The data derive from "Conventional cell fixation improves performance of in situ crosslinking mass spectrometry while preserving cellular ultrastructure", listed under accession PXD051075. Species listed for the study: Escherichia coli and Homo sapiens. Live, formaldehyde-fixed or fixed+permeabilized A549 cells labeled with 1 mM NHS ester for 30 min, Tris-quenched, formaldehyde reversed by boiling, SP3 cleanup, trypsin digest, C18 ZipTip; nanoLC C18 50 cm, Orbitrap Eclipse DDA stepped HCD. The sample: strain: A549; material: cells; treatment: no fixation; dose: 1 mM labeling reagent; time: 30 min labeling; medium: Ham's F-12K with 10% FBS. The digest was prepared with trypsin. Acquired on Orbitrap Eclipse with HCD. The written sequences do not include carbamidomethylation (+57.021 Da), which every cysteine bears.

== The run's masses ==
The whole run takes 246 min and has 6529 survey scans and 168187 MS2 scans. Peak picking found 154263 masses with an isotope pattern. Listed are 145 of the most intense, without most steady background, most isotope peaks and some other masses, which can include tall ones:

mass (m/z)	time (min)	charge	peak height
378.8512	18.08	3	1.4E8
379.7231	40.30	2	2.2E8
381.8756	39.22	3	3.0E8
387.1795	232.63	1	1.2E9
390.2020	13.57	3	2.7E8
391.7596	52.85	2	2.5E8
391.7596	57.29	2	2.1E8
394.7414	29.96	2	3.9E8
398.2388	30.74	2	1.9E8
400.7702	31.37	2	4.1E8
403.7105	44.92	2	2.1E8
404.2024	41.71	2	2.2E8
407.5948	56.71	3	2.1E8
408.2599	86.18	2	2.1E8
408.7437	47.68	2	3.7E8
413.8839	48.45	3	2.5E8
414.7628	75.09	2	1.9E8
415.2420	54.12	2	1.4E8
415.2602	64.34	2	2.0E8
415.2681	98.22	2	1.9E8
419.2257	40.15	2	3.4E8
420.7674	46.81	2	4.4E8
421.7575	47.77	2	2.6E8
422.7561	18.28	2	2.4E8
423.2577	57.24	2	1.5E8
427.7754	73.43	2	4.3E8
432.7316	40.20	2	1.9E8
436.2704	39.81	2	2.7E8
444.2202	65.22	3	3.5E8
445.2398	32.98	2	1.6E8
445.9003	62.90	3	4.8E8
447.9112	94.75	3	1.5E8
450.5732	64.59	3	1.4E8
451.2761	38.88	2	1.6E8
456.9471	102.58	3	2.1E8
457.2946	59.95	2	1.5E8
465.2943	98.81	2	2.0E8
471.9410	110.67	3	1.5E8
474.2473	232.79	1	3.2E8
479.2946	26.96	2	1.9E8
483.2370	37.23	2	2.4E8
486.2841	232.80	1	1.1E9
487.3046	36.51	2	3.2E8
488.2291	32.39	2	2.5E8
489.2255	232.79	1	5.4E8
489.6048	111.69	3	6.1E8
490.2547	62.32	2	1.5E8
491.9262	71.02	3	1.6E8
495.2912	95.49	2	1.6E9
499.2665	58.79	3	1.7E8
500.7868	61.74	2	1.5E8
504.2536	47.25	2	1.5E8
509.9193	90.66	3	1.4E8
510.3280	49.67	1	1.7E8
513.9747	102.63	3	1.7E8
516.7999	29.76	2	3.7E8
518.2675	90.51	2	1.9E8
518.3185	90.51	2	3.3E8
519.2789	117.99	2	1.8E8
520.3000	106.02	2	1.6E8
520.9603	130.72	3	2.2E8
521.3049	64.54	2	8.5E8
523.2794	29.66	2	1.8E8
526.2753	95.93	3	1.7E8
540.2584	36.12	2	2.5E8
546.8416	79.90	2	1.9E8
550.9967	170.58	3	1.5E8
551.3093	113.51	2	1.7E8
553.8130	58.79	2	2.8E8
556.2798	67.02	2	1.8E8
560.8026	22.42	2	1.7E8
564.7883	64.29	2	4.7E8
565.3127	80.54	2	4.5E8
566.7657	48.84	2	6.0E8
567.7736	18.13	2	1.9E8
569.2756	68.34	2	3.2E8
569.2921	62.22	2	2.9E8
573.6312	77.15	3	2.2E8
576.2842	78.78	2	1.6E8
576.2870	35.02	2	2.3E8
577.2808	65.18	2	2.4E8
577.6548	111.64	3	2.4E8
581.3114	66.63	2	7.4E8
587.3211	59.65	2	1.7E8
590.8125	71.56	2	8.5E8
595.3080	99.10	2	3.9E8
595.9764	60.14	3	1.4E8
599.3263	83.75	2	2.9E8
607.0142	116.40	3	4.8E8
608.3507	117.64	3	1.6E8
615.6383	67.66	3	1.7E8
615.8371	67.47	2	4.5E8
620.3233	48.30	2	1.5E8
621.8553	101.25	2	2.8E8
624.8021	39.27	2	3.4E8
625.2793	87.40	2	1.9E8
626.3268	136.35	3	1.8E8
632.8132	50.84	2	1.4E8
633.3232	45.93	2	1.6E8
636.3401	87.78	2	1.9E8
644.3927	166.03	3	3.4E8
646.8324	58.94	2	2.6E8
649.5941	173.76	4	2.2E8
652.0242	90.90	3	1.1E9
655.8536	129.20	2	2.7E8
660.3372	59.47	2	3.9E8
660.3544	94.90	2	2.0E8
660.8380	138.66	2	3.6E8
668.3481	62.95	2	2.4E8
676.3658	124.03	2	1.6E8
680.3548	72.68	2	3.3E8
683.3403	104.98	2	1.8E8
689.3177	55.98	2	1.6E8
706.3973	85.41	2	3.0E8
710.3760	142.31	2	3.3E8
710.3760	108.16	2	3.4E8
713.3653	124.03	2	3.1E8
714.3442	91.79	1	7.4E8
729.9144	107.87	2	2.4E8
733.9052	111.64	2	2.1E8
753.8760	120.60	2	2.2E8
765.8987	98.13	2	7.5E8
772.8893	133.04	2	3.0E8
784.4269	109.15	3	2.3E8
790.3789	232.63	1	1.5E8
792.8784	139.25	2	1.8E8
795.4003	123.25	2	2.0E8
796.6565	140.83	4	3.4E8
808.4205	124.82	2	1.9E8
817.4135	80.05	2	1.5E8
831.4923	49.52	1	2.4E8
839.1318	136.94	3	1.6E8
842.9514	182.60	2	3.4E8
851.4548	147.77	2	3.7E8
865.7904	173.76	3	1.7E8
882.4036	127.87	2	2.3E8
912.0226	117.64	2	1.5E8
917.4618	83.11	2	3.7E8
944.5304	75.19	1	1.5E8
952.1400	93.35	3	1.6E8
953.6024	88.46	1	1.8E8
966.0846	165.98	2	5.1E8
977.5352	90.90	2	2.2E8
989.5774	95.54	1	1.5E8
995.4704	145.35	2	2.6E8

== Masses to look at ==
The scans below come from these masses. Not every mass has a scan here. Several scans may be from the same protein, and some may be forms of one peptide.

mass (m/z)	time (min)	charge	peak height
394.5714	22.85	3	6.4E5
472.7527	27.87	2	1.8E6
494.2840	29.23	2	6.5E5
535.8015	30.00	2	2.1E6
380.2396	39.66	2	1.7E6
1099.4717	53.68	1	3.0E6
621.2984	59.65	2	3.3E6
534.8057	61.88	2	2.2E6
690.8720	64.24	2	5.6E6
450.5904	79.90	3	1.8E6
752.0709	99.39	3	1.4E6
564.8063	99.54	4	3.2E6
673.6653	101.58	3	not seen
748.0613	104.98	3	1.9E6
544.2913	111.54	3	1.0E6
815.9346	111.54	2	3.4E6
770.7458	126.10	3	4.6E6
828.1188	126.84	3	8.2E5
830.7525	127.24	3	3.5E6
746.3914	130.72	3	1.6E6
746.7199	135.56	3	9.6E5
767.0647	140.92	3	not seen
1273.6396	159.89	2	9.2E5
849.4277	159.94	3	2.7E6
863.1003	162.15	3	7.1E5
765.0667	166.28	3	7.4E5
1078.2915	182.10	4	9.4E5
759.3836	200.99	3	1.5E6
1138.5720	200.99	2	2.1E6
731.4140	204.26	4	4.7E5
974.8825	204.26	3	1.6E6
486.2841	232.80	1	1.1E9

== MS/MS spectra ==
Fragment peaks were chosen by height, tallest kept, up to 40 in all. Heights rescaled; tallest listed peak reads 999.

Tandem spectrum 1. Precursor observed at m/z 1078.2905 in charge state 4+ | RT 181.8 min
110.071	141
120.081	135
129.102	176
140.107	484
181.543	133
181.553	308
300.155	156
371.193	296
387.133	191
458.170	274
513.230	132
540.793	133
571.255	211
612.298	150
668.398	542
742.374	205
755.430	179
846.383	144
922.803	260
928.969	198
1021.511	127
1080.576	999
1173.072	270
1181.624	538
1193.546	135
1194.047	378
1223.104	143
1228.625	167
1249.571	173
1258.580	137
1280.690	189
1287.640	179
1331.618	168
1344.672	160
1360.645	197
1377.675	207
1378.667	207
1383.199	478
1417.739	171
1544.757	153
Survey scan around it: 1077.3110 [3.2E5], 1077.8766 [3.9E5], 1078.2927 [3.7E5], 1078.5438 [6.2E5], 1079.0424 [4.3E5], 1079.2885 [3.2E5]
Best candidate: ADKQEAVFENLDK[+56.0262]PGETQVISYEMLHVTPPMSPPDVLK with an M+1 precursor
Certainty: outside chance, 35%
Other candidates: ADK[+56.0262]QEAVFENLDKPGETQVISYEMLHVTPPMSPPDVLK with an M+1 precursor [outside chance, 5%]
These differ only in where the modification sits.
Protein: Sulfide:quinone oxidoreductase, mitochondrial (SQOR, Q9Y6N5), if the peptide is right
Assignments, taking the likeliest candidate: imm H = 110.071, imm F = 120.081, y1-H2O+ = 129.102, internal DK[+56.0262] = 300.155, internal PGETQ = 513.230, y10++ = 540.793, internal PGETQV = 612.298, y6+ = 668.398, b7+ = 742.374, y7+ = 755.430, y10+ = 1080.576, y11+ = 1181.624, y12+ = 1280.690, b12+ = 1360.645, y25++ = 1383.199, y13+ = 1417.739, b13+ = 1544.757

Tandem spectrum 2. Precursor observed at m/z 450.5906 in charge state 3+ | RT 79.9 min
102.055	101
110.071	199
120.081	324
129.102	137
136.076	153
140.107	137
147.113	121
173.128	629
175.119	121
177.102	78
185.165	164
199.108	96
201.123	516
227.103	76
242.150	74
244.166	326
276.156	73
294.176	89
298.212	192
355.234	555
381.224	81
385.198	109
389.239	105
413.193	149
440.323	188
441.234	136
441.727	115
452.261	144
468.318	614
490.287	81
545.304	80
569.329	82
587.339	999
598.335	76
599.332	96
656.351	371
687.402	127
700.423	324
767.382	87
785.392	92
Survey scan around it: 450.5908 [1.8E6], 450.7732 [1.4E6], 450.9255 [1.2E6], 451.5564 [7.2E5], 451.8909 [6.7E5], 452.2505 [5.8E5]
Best candidate: IK[+56.0262]GLPEGFAHPK
Certainty: probable, 85%
Protein: Sulfide:quinone oxidoreductase, mitochondrial (SQOR, Q9Y6N5)
Assignments: imm E = 102.055, imm H = 110.071, imm F = 120.081, y1-H2O+ = 129.102, y1+ = 147.113, internal PE-CO = 199.108, internal PE = 227.103, internal K[+56.0262]G = 242.150, y2+ = 244.166, b2+ = 298.212, b3+ = 355.234, y3+ = 381.224, internal GFAH = 413.193, a4+ = 440.323, y8++ = 441.727, y4+ = 452.261, b4+ = 468.318, y5+ = 599.332, y6+ = 656.351, y7-H2O+ = 767.382, y7+ = 785.392

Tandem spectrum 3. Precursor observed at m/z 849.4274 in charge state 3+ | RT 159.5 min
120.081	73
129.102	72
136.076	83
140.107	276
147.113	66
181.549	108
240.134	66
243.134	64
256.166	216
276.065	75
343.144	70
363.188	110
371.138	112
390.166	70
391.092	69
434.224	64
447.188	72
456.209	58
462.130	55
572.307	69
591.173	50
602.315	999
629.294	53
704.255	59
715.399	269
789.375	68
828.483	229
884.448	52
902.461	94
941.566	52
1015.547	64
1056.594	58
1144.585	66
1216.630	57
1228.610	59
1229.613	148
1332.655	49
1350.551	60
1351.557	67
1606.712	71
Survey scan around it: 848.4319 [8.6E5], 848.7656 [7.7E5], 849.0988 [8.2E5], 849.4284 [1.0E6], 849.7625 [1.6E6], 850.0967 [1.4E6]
Best candidate: AK[+56.0262]PYEGSILEADCDILIPAASEK
Certainty: probable, 90%
Protein: Glutamate dehydrogenase 1, mitochondrial (GLUD1, P00367)
Assignments: y1-H2O+ = 129.102, imm Y = 136.076, y1+ = 147.113, internal PAA = 240.134, internal LE = 243.134, b2+ = 256.166, internal DC = 276.065, y3+ = 363.188, internal PYE = 390.166, internal DCD = 391.092, y4+ = 434.224, internal PYEG = 447.188, internal PAASE = 456.209, internal ADCD = 462.130, y6+ = 602.315, y7+ = 715.399, b7+ = 789.375, y8+ = 828.483, b8-H2O+ = 884.448, b8+ = 902.461, y9+ = 941.566, b9+ = 1015.547, y10+ = 1056.594, b10+ = 1144.585, y11+ = 1216.630, y22-NH3++ = 1229.613

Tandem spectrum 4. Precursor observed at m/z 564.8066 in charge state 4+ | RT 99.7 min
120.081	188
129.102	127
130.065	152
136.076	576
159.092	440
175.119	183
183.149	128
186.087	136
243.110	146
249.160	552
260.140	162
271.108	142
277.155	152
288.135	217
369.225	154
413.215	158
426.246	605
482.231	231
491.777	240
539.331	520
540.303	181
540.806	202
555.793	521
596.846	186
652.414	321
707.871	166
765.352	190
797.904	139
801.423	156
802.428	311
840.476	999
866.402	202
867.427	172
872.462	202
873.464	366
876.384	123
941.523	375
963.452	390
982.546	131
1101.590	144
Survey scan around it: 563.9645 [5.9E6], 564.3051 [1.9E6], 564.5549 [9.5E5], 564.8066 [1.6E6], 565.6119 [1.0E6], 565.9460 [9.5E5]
Best candidate: KFGK[+56.0262]HGGTIPIVPTAEFQDR with an M+2 precursor
Certainty: outside chance, 30%
Other candidates: K[+56.0262]FGKHGGTIPIVPTAEFQDR with an M+2 precursor [outside chance, 10%]
These differ only in where the modification sits.
Protein: Glutamate dehydrogenase 1, mitochondrial (GLUD1, P00367), if the peptide is right
Assignments, taking the likeliest candidate: imm F = 120.081, y1+ = 175.119, y8++ = 482.231, b9++ = 491.777, b10++ = 540.303, b10++ isotope = 540.806, b11++ = 596.846, y6+ = 765.352, y7+ = 866.402, y8+ = 963.452, b9+ = 982.546

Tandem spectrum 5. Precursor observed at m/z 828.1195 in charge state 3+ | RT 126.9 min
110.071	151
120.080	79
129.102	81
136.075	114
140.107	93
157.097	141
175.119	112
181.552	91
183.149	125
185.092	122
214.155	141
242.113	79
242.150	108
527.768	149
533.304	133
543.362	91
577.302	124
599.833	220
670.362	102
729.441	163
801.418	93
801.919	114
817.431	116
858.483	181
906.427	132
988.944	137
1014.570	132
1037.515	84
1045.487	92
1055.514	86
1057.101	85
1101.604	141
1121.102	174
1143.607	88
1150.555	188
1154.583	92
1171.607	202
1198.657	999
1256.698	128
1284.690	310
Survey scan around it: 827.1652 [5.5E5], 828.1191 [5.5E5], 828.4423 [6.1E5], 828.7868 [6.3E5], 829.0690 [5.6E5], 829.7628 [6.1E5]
Best candidate: QLSSSGRPTASVIPSGVEWIK[+56.0262]AR
Certainty: uncertain, 40%
Protein: Sulfide:quinone oxidoreductase, mitochondrial (SQOR, Q9Y6N5), if the peptide is right
Assignments: internal GV-CO = 129.102, internal GV = 157.097, y1+ = 175.119, internal PS = 185.092, a2+ = 214.155, internal PSG = 242.113, b2+ = 242.150, b11-H2O++ = 527.768, y4+ = 543.362, b12-H2O++ = 577.302, y10++ = 599.833, y5+ = 729.441, y6+ = 858.483, y8+ = 1014.570, b11-NH3+ = 1055.514, y9+ = 1101.604, y21++ = 1121.102, a12+ = 1143.607, b12-NH3+ = 1154.583, b12+ = 1171.607, y10+ = 1198.657, a13+ = 1256.698, b13+ = 1284.690

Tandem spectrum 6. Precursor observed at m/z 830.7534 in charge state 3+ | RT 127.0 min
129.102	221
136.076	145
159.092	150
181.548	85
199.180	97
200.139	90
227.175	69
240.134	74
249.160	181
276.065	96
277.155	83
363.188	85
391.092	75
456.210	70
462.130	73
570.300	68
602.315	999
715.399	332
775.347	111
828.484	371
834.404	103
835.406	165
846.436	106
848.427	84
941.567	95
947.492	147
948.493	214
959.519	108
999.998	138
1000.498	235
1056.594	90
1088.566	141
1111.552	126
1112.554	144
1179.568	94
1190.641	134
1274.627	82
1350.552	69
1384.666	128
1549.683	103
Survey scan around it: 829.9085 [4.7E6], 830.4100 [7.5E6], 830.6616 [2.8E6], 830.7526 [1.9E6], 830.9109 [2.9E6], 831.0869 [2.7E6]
Compared with scan 3, the neutral mass is about 56.02 Da lighter. The peaks in common include that scan's y3+, y6+, y7+, y8+, y9+ and y10+. Moved by the same mass: that scan's b2+ to 200.139, b8+ to 846.436, b9+ to 959.519, b10+ to 1088.566.
Best candidate: AKPYEGSILEADCDILIPAASEK
Certainty: secure, 99%
Protein: Glutamate dehydrogenase 1, mitochondrial (GLUD1, P00367)
Assignments: y1-H2O+ = 129.102, imm Y = 136.076, internal IL-CO = 199.180, b2+ = 200.139, internal IL = 227.175, internal PAA = 240.134, internal DC = 276.065, y3+ = 363.188, internal DCD = 391.092, internal PAASE = 456.210, internal ADCD = 462.130, y6+ = 602.315, y7+ = 715.399, b14++ = 775.347, y8+ = 828.484, b8+ = 846.436, y9+ = 941.567, b9+ = 959.519, y10+ = 1056.594, b10+ = 1088.566, b12+ = 1274.627, b14+ = 1549.683

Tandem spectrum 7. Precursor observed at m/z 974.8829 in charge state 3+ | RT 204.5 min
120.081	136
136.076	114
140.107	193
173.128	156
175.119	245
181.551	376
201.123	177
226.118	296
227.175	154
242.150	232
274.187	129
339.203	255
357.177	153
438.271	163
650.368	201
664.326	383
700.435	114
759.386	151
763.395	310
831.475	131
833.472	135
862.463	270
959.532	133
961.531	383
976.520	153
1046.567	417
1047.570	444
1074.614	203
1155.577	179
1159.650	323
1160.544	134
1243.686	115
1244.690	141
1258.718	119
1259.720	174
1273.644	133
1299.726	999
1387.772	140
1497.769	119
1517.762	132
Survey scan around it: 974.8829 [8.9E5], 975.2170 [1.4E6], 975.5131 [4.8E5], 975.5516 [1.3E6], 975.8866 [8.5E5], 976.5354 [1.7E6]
Best candidate: VGNLTVVGKEPESILQVLSQMEK[+56.0262]IVR
Certainty: outside chance, 35%
Protein: Aspartate aminotransferase, cytoplasmic (GOT1, P17174), if the peptide is right
Assignments: y1+ = 175.119, y2+ = 274.187, y5+ = 700.435, y6+ = 831.475, y7+ = 959.532, y8+ = 1046.567, y8+ isotope = 1047.570, y9+ = 1159.650, y10+ = 1258.718, y10+ isotope = 1259.720

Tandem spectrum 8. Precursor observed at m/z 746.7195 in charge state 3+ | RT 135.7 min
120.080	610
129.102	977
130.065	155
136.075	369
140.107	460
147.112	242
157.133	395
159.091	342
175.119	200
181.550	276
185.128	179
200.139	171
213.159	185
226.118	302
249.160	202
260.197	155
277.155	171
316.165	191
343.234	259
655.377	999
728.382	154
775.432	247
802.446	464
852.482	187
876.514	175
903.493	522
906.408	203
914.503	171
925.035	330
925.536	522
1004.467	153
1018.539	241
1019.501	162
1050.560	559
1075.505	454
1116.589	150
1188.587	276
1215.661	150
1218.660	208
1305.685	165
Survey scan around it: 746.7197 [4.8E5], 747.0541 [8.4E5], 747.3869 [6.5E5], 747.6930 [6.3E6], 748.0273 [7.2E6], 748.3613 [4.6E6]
Best candidate: ALQDFKEGN[+0.9840]AIFTFPNTPVK
Certainty: favoured, 80%
Protein: Sulfide:quinone oxidoreductase, mitochondrial (SQOR, Q9Y6N5), if the peptide is right
Assignments: imm F = 120.080, y1-H2O+ = 129.102, y1+ = 147.112, a2+ = 157.133, b2+ = 185.128, y3+ = 343.234, y6+ = 655.377, y7+ = 802.446, y8+ = 903.493, b9+ = 1004.467, y9+ = 1050.560, b10+ = 1075.505, b11+ = 1188.587

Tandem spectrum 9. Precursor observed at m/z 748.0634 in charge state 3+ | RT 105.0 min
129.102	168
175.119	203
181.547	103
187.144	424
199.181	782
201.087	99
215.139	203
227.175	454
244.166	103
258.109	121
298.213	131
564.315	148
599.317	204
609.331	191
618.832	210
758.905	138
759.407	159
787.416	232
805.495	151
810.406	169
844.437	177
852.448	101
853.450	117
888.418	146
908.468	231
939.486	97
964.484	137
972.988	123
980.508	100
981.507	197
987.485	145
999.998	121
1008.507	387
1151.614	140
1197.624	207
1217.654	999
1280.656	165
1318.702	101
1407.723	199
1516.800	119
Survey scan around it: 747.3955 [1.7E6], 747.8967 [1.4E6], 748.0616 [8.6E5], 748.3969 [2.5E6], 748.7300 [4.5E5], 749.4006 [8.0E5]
Best candidate: IIAEGANGPTTPEADKIFLER
Certainty: secure, 99%
Protein: Glutamate dehydrogenase 1, mitochondrial (GLUD1, P00367) (or a close relative)
Assignments: y1+ = 175.119, a2+ = 199.181, internal AE = 201.087, b2+ = 227.175, internal AEG = 258.109, b3+ = 298.213, y4+ = 564.315, y10++ = 609.331, y13++ = 758.905, y13++ isotope = 759.407, y14++ = 787.416, y6+ = 805.495, y15++ = 844.437, y17++ = 908.468, y18-NH3++ = 964.484, y18++ = 972.988, y19-NH3++ = 999.998, y19++ = 1008.507, y10+ = 1217.654, y11+ = 1318.702, y13+ = 1516.800

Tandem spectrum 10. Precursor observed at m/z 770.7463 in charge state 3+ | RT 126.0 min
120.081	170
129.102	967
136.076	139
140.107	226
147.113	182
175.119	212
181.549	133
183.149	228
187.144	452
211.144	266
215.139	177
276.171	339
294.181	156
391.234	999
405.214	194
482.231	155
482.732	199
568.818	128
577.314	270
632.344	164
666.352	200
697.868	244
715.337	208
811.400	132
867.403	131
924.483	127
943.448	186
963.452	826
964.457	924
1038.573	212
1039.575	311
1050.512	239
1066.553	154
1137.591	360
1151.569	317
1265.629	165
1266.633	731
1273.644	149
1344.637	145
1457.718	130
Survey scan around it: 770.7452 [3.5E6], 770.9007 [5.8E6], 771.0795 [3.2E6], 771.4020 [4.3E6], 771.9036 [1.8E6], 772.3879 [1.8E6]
Best candidate: unidentified

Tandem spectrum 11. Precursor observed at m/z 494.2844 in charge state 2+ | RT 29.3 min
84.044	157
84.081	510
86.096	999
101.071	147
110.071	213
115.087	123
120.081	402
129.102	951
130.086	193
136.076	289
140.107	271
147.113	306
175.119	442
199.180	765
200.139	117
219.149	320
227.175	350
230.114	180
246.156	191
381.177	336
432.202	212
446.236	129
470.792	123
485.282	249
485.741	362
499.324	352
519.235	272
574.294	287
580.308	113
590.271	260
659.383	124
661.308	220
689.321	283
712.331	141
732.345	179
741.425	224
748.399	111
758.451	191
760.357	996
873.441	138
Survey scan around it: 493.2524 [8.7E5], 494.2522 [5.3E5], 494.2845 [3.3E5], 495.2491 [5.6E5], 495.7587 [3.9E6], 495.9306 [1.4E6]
Best candidate: VFNQPK[+56.0262]AK
Certainty: uncertain, 40%
Protein: Cytoskeleton-associated protein 5 (CKAP5, Q14008), if the peptide is right
Assignments: imm Q-NH3 = 84.044, imm K-NH3 = 84.081, imm Q = 101.071, imm F = 120.081, y1-H2O+ = 129.102, y1-NH3+ = 130.086, y1+ = 147.113, y2-H2O+ = 200.139, a2+ = 219.149, precursor-H2O++ = 485.282, y4+ = 499.324, y6+ = 741.425

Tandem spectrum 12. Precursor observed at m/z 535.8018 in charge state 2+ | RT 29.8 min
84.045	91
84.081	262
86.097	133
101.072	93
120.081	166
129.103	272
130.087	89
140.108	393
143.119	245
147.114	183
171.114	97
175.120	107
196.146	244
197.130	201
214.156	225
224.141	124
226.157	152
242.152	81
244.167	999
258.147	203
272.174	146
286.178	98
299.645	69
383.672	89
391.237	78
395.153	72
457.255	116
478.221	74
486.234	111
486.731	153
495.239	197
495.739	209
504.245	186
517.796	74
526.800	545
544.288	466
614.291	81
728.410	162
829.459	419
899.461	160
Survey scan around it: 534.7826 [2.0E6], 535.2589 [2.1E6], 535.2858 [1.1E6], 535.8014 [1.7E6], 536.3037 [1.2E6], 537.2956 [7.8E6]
Best candidate: QLTK[+56.0262]SNAPR
Certainty: probable, 90%
Protein: Glutamate dehydrogenase 1, mitochondrial (GLUD1, P00367) (or a close relative)
Assignments: imm Q-NH3 = 84.045, imm L/I = 86.097, a1+ = 101.072, y1+ = 175.120, a2+ = 214.156, b2-H2O+ = 224.141, b2+ = 242.152, y2+ = 272.174, y4+ = 457.255, precursor-H2O++ = 526.800, y5+ = 544.288, y6+ = 728.410, y7+ = 829.459

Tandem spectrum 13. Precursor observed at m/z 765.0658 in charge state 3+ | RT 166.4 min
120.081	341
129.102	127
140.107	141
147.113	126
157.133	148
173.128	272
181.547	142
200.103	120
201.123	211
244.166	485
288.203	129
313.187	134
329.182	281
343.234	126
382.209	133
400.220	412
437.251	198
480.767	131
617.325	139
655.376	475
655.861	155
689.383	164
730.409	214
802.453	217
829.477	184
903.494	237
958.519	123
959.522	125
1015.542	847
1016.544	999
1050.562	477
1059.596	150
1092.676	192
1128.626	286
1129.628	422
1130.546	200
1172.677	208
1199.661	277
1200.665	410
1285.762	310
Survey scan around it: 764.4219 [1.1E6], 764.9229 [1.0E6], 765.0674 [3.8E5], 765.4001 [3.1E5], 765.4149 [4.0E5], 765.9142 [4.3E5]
Best candidate: ALQDFK[+56.0262]EGNAIFTFPNTPVK
Certainty: uncertain, 40%
Protein: Sulfide:quinone oxidoreductase, mitochondrial (SQOR, Q9Y6N5), if the peptide is right
Assignments: imm F = 120.081, y1-H2O+ = 129.102, y1+ = 147.113, a2+ = 157.133, b3+ = 313.187, y3+ = 343.234, y6+ = 655.376, y7+ = 802.453, y8+ = 903.494, y9+ = 1050.562, b10+ = 1130.546

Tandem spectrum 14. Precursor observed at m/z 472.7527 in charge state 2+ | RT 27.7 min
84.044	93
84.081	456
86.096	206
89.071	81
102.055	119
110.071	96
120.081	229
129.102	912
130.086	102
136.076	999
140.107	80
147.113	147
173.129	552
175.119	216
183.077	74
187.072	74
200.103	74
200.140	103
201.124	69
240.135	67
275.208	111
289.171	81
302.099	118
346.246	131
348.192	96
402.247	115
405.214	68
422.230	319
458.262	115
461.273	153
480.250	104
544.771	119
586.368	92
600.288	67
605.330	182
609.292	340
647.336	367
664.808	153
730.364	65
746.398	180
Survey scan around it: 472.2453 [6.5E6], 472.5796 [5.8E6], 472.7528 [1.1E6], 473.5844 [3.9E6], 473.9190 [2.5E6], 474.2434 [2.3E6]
Best candidate: TPCK[+56.0262]GGIR
Certainty: probable, 90%
Protein: Glutamate dehydrogenase 1, mitochondrial (GLUD1, P00367) (or a close relative)
Assignments: imm L/I = 86.096, y1+ = 175.119, y4+ = 402.247, y7++ = 422.230, y5+ = 586.368, b5+ = 600.288, y6+ = 746.398

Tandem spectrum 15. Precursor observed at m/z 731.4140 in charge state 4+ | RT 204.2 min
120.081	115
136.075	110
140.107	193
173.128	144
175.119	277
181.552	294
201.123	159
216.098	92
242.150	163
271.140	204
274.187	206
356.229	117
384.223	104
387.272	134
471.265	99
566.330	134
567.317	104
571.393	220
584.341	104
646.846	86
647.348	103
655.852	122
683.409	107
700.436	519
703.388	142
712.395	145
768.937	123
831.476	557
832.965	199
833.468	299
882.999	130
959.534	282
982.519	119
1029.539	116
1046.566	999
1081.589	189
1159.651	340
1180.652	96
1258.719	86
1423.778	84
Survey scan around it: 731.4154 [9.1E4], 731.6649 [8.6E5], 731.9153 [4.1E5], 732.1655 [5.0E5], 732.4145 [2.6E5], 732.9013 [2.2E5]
Best candidate: VGNLTVVGKEPESILQVLSQMEK[+56.0262]IVR
Certainty: probable, 90%
Protein: Aspartate aminotransferase, cytoplasmic (GOT1, P17174)
Assignments: internal TV-CO = 173.128, y1+ = 175.119, internal TV = 201.123, internal SQ = 216.098, internal LQ = 242.150, b3+ = 271.140, y2+ = 274.187, a4+ = 356.229, b4+ = 384.223, y3+ = 387.272, y7-H2O++ = 471.265, b6-H2O+ = 566.330, b6-NH3+ = 567.317, y4+ = 571.393, b6+ = 584.341, b13-H2O++ = 646.846, b13-H2O++ isotope = 647.348, b13++ = 655.852, b7+ = 683.409, y5+ = 700.436, b14-H2O++ = 703.388, b14++ = 712.395, b15++ = 768.937, y6+ = 831.476, b16++ = 832.965, b16++ isotope = 833.468, y7+ = 959.534, y8-NH3+ = 1029.539, y8+ = 1046.566, y9+ = 1159.651, y10+ = 1258.719, b14+ = 1423.778

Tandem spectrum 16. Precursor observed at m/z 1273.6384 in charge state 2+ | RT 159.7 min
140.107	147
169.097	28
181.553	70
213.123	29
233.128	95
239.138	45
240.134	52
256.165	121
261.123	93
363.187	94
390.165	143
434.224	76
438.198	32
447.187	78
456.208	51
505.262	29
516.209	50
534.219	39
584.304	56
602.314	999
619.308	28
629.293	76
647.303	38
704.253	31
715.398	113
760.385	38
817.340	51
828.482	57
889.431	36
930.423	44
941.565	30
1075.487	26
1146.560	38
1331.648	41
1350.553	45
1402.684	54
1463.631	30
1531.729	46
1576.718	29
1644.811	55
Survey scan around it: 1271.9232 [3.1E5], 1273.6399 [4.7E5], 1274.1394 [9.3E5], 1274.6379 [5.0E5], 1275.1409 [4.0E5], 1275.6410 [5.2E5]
The same neutral mass as scan 3, at another charge and at about the same time. Shared peaks include scan 3's b2+, y3+, y4+, y6+, y7+, y8+ and y9+.
Best candidate: AK[+56.0262]PYEGSILEADCDILIPAASEK
Certainty: probable, 90%
Protein: Glutamate dehydrogenase 1, mitochondrial (GLUD1, P00367)
Assignments: internal PA = 169.097, internal PY-CO = 233.128, b2-NH3+ = 239.138, internal PAA = 240.134, b2+ = 256.165, internal PY = 261.123, y3+ = 363.187, internal PYE = 390.165, y4+ = 434.224, internal PYEG = 447.187, internal PAASE = 456.208, y5+ = 505.262, internal PYEGS = 534.219, y6-H2O+ = 584.304, y6+ = 602.314, internal PYEGSI = 647.303, y7+ = 715.398, y8+ = 828.482, y9+ = 941.565, y12+ = 1331.648, y13+ = 1402.684, y14+ = 1531.729, y15+ = 1644.811

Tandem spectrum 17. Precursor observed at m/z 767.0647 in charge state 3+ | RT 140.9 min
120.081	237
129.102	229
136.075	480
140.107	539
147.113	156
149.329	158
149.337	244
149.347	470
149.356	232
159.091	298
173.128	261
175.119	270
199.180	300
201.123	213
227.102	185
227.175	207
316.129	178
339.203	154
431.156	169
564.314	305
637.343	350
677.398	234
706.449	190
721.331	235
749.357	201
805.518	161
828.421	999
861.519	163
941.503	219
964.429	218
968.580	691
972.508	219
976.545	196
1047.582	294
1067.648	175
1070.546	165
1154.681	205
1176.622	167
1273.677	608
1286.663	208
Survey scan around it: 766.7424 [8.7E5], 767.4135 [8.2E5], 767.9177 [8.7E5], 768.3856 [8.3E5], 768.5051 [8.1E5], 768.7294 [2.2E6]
Best candidate: IIAEGAN[+0.9840]GPTTPEADK[+56.0262]IFLER
Certainty: uncertain, 40%
Protein: Glutamate dehydrogenase 1, mitochondrial (GLUD1, P00367) (or a close relative), if the peptide is right
Assignments: imm F = 120.081, y1+ = 175.119, a2+ = 199.180, b2+ = 227.175, y5++ = 339.203, y4+ = 564.314, y10++ = 637.343, y5+ = 677.398, y6+ = 861.519, y7+ = 976.545, y8+ = 1047.582, y9+ = 1176.622, y10+ = 1273.677

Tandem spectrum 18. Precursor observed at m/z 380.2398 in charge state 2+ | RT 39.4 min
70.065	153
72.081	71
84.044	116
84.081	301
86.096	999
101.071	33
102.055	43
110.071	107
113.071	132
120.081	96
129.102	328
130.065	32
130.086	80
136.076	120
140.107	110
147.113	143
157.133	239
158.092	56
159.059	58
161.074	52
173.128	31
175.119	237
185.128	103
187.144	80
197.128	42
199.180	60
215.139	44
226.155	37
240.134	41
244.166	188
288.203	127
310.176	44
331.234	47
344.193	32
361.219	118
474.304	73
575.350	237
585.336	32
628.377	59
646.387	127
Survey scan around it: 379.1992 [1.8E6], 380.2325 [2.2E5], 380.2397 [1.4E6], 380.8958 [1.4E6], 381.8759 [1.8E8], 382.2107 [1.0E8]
Best candidate: LATLSVR
Certainty: secure, 99%
Protein: Elongation factor-like GTPase 1 (EFL1, Q7Z2Z2) (or a close relative)
Assignments: imm V = 72.081, imm L/I = 86.096, a2+ = 157.133, y1-NH3+ = 158.092, y1+ = 175.119, b2+ = 185.128, internal TL-CO = 187.144, internal TL-H2O = 197.128, internal TL = 215.139, y3-NH3+ = 344.193, y3+ = 361.219, y4+ = 474.304, y5+ = 575.350, y6-H2O+ = 628.377, y6+ = 646.387

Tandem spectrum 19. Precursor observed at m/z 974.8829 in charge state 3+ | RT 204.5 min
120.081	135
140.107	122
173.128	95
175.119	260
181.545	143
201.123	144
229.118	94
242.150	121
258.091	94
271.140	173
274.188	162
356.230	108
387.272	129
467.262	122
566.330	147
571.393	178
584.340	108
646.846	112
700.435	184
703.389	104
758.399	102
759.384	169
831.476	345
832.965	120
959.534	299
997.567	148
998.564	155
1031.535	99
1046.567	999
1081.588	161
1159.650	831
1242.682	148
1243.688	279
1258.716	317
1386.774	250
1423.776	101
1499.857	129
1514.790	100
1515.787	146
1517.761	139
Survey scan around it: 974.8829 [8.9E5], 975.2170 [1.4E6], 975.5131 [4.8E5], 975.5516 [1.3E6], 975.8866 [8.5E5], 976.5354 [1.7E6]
Same neutral mass as scan 15, at another charge and at about the same time. The peaks in common include that scan's y3+, y4+, y5+, y6+, y7+, y8+, y9+ and y10+.
Best candidate: VGNLTVVGKEPESILQVLSQMEK[+56.0262]IVR
Certainty: probable, 90%
Protein: Aspartate aminotransferase, cytoplasmic (GOT1, P17174)
Assignments: internal TV-CO = 173.128, y1+ = 175.119, internal TV = 201.123, internal LQ = 242.150, b3+ = 271.140, y2+ = 274.188, y3+ = 387.272, b5-H2O+ = 467.262, b6-H2O+ = 566.330, y4+ = 571.393, b6+ = 584.340, b13-H2O++ = 646.846, y5+ = 700.435, b14-H2O++ = 703.389, y6+ = 831.476, b16++ = 832.965, y7+ = 959.534, b10+ = 997.567, b10+ isotope = 998.564, y8+ = 1046.567, y9+ = 1159.650, y10+ = 1258.716, y11+ = 1386.774, b14+ = 1423.776, y12+ = 1499.857

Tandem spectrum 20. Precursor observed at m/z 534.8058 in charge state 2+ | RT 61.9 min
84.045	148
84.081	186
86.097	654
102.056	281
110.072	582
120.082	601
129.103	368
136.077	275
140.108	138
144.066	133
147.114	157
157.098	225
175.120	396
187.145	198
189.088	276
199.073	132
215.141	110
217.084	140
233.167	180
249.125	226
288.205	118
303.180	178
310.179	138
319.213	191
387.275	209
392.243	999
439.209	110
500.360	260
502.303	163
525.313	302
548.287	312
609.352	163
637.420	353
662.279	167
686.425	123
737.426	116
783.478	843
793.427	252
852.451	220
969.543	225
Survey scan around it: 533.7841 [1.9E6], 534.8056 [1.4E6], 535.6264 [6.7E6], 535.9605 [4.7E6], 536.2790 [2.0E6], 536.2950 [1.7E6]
Best candidate: VGEPK[+56.0262]DVIR
Certainty: probable, 90%
Protein: Cytoskeleton-associated protein 5 (CKAP5, Q14008)
Assignments: imm E-H2O = 84.045, imm L/I = 86.097, imm E = 102.056, a2+ = 129.103, b2+ = 157.098, y1+ = 175.120, y2+ = 288.205, y3+ = 387.275, y6++ = 392.243, y4+ = 502.303, y5+ = 686.425, y6+ = 783.478, y8+ = 969.543

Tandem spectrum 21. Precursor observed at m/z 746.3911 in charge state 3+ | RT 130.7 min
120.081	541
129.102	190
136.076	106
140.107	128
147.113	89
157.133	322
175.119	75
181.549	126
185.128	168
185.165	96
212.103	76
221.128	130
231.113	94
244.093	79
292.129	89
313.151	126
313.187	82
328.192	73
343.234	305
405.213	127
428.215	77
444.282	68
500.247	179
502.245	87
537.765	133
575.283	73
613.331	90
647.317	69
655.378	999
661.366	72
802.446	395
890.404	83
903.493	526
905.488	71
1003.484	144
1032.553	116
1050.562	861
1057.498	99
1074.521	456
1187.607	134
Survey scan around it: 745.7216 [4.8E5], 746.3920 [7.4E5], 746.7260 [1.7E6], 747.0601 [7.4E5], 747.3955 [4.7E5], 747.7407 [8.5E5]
Best candidate: ALQDFKEGNAIFTFPNTPVK
Certainty: secure, 99%
Protein: Sulfide:quinone oxidoreductase, mitochondrial (SQOR, Q9Y6N5)
Assignments: imm F = 120.081, y1-H2O+ = 129.102, y1+ = 147.113, a2+ = 157.133, b2+ = 185.128, internal PN = 212.103, internal QD = 244.093, internal PNT = 313.151, b3+ = 313.187, y6++ = 328.192, y3+ = 343.234, internal FKE = 405.213, b4+ = 428.215, y4+ = 444.282, b9++ = 502.245, b10++ = 537.765, b5+ = 575.283, y6+ = 655.378, y7+ = 802.446, y8+ = 903.493, y16++ = 905.488, b9+ = 1003.484, y9-H2O+ = 1032.553, y9+ = 1050.562, b10-NH3+ = 1057.498, b10+ = 1074.521, b11+ = 1187.607

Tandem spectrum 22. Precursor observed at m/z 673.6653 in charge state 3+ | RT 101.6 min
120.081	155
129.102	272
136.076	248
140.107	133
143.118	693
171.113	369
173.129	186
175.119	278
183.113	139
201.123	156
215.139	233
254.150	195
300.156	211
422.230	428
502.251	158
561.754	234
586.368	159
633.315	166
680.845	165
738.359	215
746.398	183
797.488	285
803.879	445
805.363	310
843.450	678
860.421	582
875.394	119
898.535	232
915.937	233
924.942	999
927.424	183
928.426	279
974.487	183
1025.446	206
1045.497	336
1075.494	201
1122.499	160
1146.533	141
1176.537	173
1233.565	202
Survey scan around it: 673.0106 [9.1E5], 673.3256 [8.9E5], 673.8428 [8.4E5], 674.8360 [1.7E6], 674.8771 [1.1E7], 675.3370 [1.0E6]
Best candidate: AVELMDRTEMPCQALVR
Certainty: secure, 99%
Protein: Cytoskeleton-associated protein 5 (CKAP5, Q14008)
Assignments: a2+ = 143.118, b2+ = 171.113, y1+ = 175.119, b3+ = 300.156, y7++ = 422.230, y5+ = 586.368, y11++ = 680.845, y12++ = 738.359, y6+ = 746.398, y13++ = 803.879, y7+ = 843.450, y14++ = 860.421, y15-H2O++ = 915.937, y15++ = 924.942, y8+ = 974.487, b9+ = 1045.497, b10+ = 1176.537

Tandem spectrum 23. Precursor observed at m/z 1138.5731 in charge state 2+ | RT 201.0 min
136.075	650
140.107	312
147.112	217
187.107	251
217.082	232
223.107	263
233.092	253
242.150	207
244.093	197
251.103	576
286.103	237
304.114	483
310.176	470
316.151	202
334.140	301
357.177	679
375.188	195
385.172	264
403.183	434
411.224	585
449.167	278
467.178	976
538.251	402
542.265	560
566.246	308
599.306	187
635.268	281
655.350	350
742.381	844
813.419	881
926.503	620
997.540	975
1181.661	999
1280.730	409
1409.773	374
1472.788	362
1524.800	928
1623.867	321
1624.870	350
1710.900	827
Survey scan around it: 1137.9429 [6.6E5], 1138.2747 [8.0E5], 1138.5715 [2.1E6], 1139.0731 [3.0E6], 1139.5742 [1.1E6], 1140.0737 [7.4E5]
Best candidate: YSTDVSVDEVK[+56.0262]ALASLMTYK
Certainty: probable, 90%
Protein: Glutamate dehydrogenase 1, mitochondrial (GLUD1, P00367) (or a close relative)
Assignments: imm Y = 136.075, y1+ = 147.112, internal VS = 187.107, internal TD = 217.082, a2+ = 223.107, b2-H2O+ = 233.092, b2+ = 251.103, internal STD-H2O = 286.103, internal STD = 304.114, y2+ = 310.176, internal TDV = 316.151, b3-H2O+ = 334.140, internal STDV = 403.183, y3+ = 411.224, b4-H2O+ = 449.167, b4+ = 467.178, a5+ = 538.251, y4+ = 542.265, b5+ = 566.246, b6-H2O+ = 635.268, y5+ = 655.350, y6+ = 742.381, y7+ = 813.419, y8+ = 926.503, y9+ = 997.540, y10+ = 1181.661, y11+ = 1280.730, y12+ = 1409.773, y13+ = 1524.800, y14+ = 1623.867, y14+ isotope = 1624.870, y15+ = 1710.900

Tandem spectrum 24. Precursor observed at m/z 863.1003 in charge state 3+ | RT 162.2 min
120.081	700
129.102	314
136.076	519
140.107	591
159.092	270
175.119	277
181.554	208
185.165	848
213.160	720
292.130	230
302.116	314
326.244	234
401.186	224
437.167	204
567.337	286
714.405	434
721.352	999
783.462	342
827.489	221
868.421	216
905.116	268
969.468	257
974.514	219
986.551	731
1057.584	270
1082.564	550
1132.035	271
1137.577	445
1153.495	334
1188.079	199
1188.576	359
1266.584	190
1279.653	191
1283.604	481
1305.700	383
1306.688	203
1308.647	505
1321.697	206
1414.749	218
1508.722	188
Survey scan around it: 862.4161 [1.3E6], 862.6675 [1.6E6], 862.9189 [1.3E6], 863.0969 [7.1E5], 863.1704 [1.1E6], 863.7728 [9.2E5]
Best candidate: VILAEFDYKAEPLETFPFDQSK
Certainty: probable, 90%
Protein: Sulfide:quinone oxidoreductase, mitochondrial (SQOR, Q9Y6N5)
Assignments: imm F = 120.081, y1-H2O+ = 129.102, imm Y = 136.076, a2+ = 185.165, b2+ = 213.160, b3+ = 326.244, y6+ = 721.352, y7+ = 868.421, y8+ = 969.468, y20++ = 1188.079, y20++ isotope = 1188.576, b11+ = 1279.653, y11+ = 1308.647, y13+ = 1508.722

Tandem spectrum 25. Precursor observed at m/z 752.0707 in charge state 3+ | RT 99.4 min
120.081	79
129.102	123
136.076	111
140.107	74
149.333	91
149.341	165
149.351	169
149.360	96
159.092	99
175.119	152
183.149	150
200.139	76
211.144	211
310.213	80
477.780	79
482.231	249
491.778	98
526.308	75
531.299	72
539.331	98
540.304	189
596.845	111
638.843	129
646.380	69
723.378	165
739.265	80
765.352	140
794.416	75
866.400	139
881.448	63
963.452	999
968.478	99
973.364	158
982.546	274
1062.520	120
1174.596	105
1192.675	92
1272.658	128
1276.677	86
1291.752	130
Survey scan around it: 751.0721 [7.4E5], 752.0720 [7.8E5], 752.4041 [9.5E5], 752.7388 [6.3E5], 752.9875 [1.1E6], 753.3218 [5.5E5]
Best candidate: KFGK[+56.0262]HGGTIPIVPTAEFQDR
Certainty: outside chance, 35%
Protein: Glutamate dehydrogenase 1, mitochondrial (GLUD1, P00367), if the peptide is right
Assignments: imm F = 120.081, y1+ = 175.119, internal IP-CO = 183.149, internal IP = 211.144, internal PIV = 310.213, y8++ = 482.231, b9++ = 491.778, b10-H2O++ = 531.299, b10++ = 540.304, b11++ = 596.845, b12++ = 646.380, y6+ = 765.352, y7+ = 866.400, y8+ = 963.452, b9+ = 982.546, y9+ = 1062.520, b11+ = 1192.675, y11+ = 1272.658, b12+ = 1291.752

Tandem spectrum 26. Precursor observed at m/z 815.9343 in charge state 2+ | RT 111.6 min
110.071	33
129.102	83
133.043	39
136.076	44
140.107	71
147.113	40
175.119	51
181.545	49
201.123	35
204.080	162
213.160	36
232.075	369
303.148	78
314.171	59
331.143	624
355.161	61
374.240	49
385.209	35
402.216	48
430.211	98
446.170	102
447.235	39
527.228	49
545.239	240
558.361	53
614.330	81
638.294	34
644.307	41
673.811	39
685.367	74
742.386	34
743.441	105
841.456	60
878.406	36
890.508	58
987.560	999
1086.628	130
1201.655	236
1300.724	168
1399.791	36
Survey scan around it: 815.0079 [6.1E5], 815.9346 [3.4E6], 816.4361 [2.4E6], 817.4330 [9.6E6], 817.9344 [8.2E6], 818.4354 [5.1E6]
Best candidate: CAVVDVPFGGAK[+56.0262]AGVK
Certainty: probable, 90%
Protein: Glutamate dehydrogenase 1, mitochondrial (GLUD1, P00367) (or a close relative)
Assignments: y1-H2O+ = 129.102, a1+ = 133.043, y1+ = 147.113, a2+ = 204.080, b2+ = 232.075, a3+ = 303.148, internal VVD = 314.171, b3+ = 331.143, y4+ = 374.240, internal AVVD = 385.209, a4+ = 402.216, b4+ = 430.211, b5-H2O+ = 527.228, b5+ = 545.239, y5+ = 558.361, internal PFGGAK[+56.0262] = 614.330, b6+ = 644.307, y8+ = 743.441, y9+ = 890.508, y10+ = 987.560, y11+ = 1086.628, y12+ = 1201.655, y13+ = 1300.724, y14+ = 1399.791

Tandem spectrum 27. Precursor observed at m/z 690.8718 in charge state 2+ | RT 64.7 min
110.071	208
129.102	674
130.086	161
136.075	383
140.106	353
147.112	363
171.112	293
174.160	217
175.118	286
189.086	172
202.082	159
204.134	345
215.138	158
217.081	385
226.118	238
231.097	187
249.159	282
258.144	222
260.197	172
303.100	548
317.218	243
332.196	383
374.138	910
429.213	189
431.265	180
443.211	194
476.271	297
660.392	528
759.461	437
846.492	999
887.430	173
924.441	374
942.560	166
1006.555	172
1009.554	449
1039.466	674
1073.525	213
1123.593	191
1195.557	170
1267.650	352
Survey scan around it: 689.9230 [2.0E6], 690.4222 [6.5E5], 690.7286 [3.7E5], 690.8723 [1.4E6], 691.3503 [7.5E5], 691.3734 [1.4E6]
Best candidate: IGSNYSVK[+56.0262]TVEK
Certainty: probable, 90%
Protein: Sulfide:quinone oxidoreductase, mitochondrial (SQOR, Q9Y6N5)
Assignments: y1-H2O+ = 129.102, y1-NH3+ = 130.086, imm Y = 136.075, y1+ = 147.112, b2+ = 171.112, b3+ = 258.144, y4+ = 476.271, y5+ = 660.392, y6+ = 759.461, y7+ = 846.492, y8+ = 1009.554, y9+ = 1123.593, y11+ = 1267.650

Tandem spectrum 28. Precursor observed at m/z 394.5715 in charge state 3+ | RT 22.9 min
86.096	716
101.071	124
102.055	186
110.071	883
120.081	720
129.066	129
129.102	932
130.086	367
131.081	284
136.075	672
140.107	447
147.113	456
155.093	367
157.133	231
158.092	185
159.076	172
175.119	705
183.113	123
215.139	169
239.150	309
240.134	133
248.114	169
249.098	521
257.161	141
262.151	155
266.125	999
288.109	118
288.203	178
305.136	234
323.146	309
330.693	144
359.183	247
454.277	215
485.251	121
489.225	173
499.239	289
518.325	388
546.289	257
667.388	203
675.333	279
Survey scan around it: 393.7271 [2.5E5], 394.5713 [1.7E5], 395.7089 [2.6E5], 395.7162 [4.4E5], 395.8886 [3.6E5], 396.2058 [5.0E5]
Best candidate: SAK[+56.0262]RPSAAPIK
Certainty: outside chance, 35%
Protein: Cytoskeleton-associated protein 5 (CKAP5, Q14008), if the peptide is right
Assignments: imm L/I = 86.096, y1-H2O+ = 129.102, y1-NH3+ = 130.086, a2+ = 131.081, y1+ = 147.113, b2+ = 159.076

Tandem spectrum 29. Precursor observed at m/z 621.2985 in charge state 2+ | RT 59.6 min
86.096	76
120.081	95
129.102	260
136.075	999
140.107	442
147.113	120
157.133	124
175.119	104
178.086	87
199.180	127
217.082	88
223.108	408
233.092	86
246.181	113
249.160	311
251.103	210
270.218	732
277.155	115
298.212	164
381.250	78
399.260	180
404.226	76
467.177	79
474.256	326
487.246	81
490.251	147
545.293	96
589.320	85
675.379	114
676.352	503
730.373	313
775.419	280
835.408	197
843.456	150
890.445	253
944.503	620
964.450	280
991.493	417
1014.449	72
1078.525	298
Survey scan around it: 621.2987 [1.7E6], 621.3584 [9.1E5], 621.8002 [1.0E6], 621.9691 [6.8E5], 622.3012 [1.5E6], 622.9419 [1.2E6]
Relative to scan 23, the neutral mass is about 1034.55 Da lighter. The peaks in common include scan 23's b2+, b4+ and y1+. Shifted by that mass: that scan's y11+ to 246.181 (y2+ here), y13+ to 490.251 (y4+ here), y14+ to 589.320 (y5+ here), y15+ to 676.352 (y6+ here).
Best candidate: YSTDVSVDEVK
Certainty: secure, 99%
Protein: Glutamate dehydrogenase 1, mitochondrial (GLUD1, P00367) (or a close relative)
Assignments: y1-H2O+ = 129.102, imm Y = 136.075, y1+ = 147.113, internal TD = 217.082, a2+ = 223.108, b2-H2O+ = 233.092, y2+ = 246.181, b2+ = 251.103, b4+ = 467.177, y9-H2O++ = 487.246, y4+ = 490.251, y5+ = 589.320, y6+ = 676.352, y7+ = 775.419, y8+ = 890.445, y9+ = 991.493, y10+ = 1078.525

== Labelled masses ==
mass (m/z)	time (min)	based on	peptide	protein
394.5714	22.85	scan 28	SAK[+56.0262]RPSAAPIK (only a guess)	CKAP5, if the peptide is right
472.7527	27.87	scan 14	TPCK[+56.0262]GGIR	GLUD1 (or a close relative)
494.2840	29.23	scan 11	VFNQPK[+56.0262]AK (only a guess)	CKAP5, if the peptide is right
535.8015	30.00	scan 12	QLTK[+56.0262]SNAPR	GLUD1 (or a close relative)
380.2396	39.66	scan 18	LATLSVR	EFL1 (or a close relative)
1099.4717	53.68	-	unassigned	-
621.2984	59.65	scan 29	YSTDVSVDEVK	GLUD1 (or a close relative)
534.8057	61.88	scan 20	VGEPK[+56.0262]DVIR	CKAP5
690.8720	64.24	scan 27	IGSNYSVK[+56.0262]TVEK	SQOR
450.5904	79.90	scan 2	IK[+56.0262]GLPEGFAHPK	SQOR
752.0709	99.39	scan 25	KFGK[+56.0262]HGGTIPIVPTAEFQDR (only a guess)	GLUD1, if the peptide is right
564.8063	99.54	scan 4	KFGK[+56.0262]HGGTIPIVPTAEFQDR with an M+2 precursor (only a guess)	GLUD1, if the peptide is right
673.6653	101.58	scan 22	AVELMDRTEMPCQALVR	CKAP5
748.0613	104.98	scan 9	IIAEGANGPTTPEADKIFLER	GLUD1 (or a close relative)
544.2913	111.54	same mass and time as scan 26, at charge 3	CAVVDVPFGGAK[+56.0262]AGVK	GLUD1 (or a close relative)
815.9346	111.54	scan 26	CAVVDVPFGGAK[+56.0262]AGVK	GLUD1 (or a close relative)
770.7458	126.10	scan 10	unassigned	-
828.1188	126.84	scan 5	QLSSSGRPTASVIPSGVEWIK[+56.0262]AR (only a guess)	SQOR, if the peptide is right
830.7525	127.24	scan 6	AKPYEGSILEADCDILIPAASEK	GLUD1
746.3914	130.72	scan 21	ALQDFKEGNAIFTFPNTPVK	SQOR
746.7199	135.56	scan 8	ALQDFKEGN[+0.9840]AIFTFPNTPVK (uncertain)	SQOR, if the peptide is right
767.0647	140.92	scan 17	IIAEGAN[+0.9840]GPTTPEADK[+56.0262]IFLER (only a guess)	GLUD1 (or a close relative), if the peptide is right
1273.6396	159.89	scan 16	AK[+56.0262]PYEGSILEADCDILIPAASEK	GLUD1
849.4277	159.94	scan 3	AK[+56.0262]PYEGSILEADCDILIPAASEK	GLUD1
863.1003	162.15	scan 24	VILAEFDYKAEPLETFPFDQSK	SQOR
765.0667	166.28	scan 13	ALQDFK[+56.0262]EGNAIFTFPNTPVK (only a guess)	SQOR, if the peptide is right
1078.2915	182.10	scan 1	ADKQEAVFENLDK[+56.0262]PGETQVISYEMLHVTPPMSPPDVLK with an M+1 precursor (only a guess)	SQOR, if the peptide is right
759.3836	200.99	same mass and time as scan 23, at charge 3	YSTDVSVDEVK[+56.0262]ALASLMTYK	GLUD1 (or a close relative)
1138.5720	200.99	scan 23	YSTDVSVDEVK[+56.0262]ALASLMTYK	GLUD1 (or a close relative)
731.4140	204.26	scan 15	VGNLTVVGKEPESILQVLSQMEK[+56.0262]IVR	GOT1
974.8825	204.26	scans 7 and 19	VGNLTVVGKEPESILQVLSQMEK[+56.0262]IVR	GOT1
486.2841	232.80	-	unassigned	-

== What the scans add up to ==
- Scans 2, 21, 24 and 27: 4 peptides of Sulfide:quinone oxidoreductase, mitochondrial (SQOR, Q9Y6N5). These scans cover residues 154-177, 181-200 and 388-409 of its 450 residues. Scans 1, 5, 8 and 13 may belong here too.
- Scans 3, 6, 9, 12, 14, 16, 23, 26 and 29: 7 peptides of Glutamate dehydrogenase 1, mitochondrial (GLUD1, P00367). These scans cover residues 144-187, 364-395 and 400-420 of its 558 residues. 6 of the peptides could also come from a close relative. Scans 4, 17 and 25 may belong here too.
- Scans 20 and 22: 2 peptides of Cytoskeleton-associated protein 5 (CKAP5, Q14008). These scans cover residues 626-642 and 1298-1306 of its 2032 residues. Scans 11 and 28 may belong here too.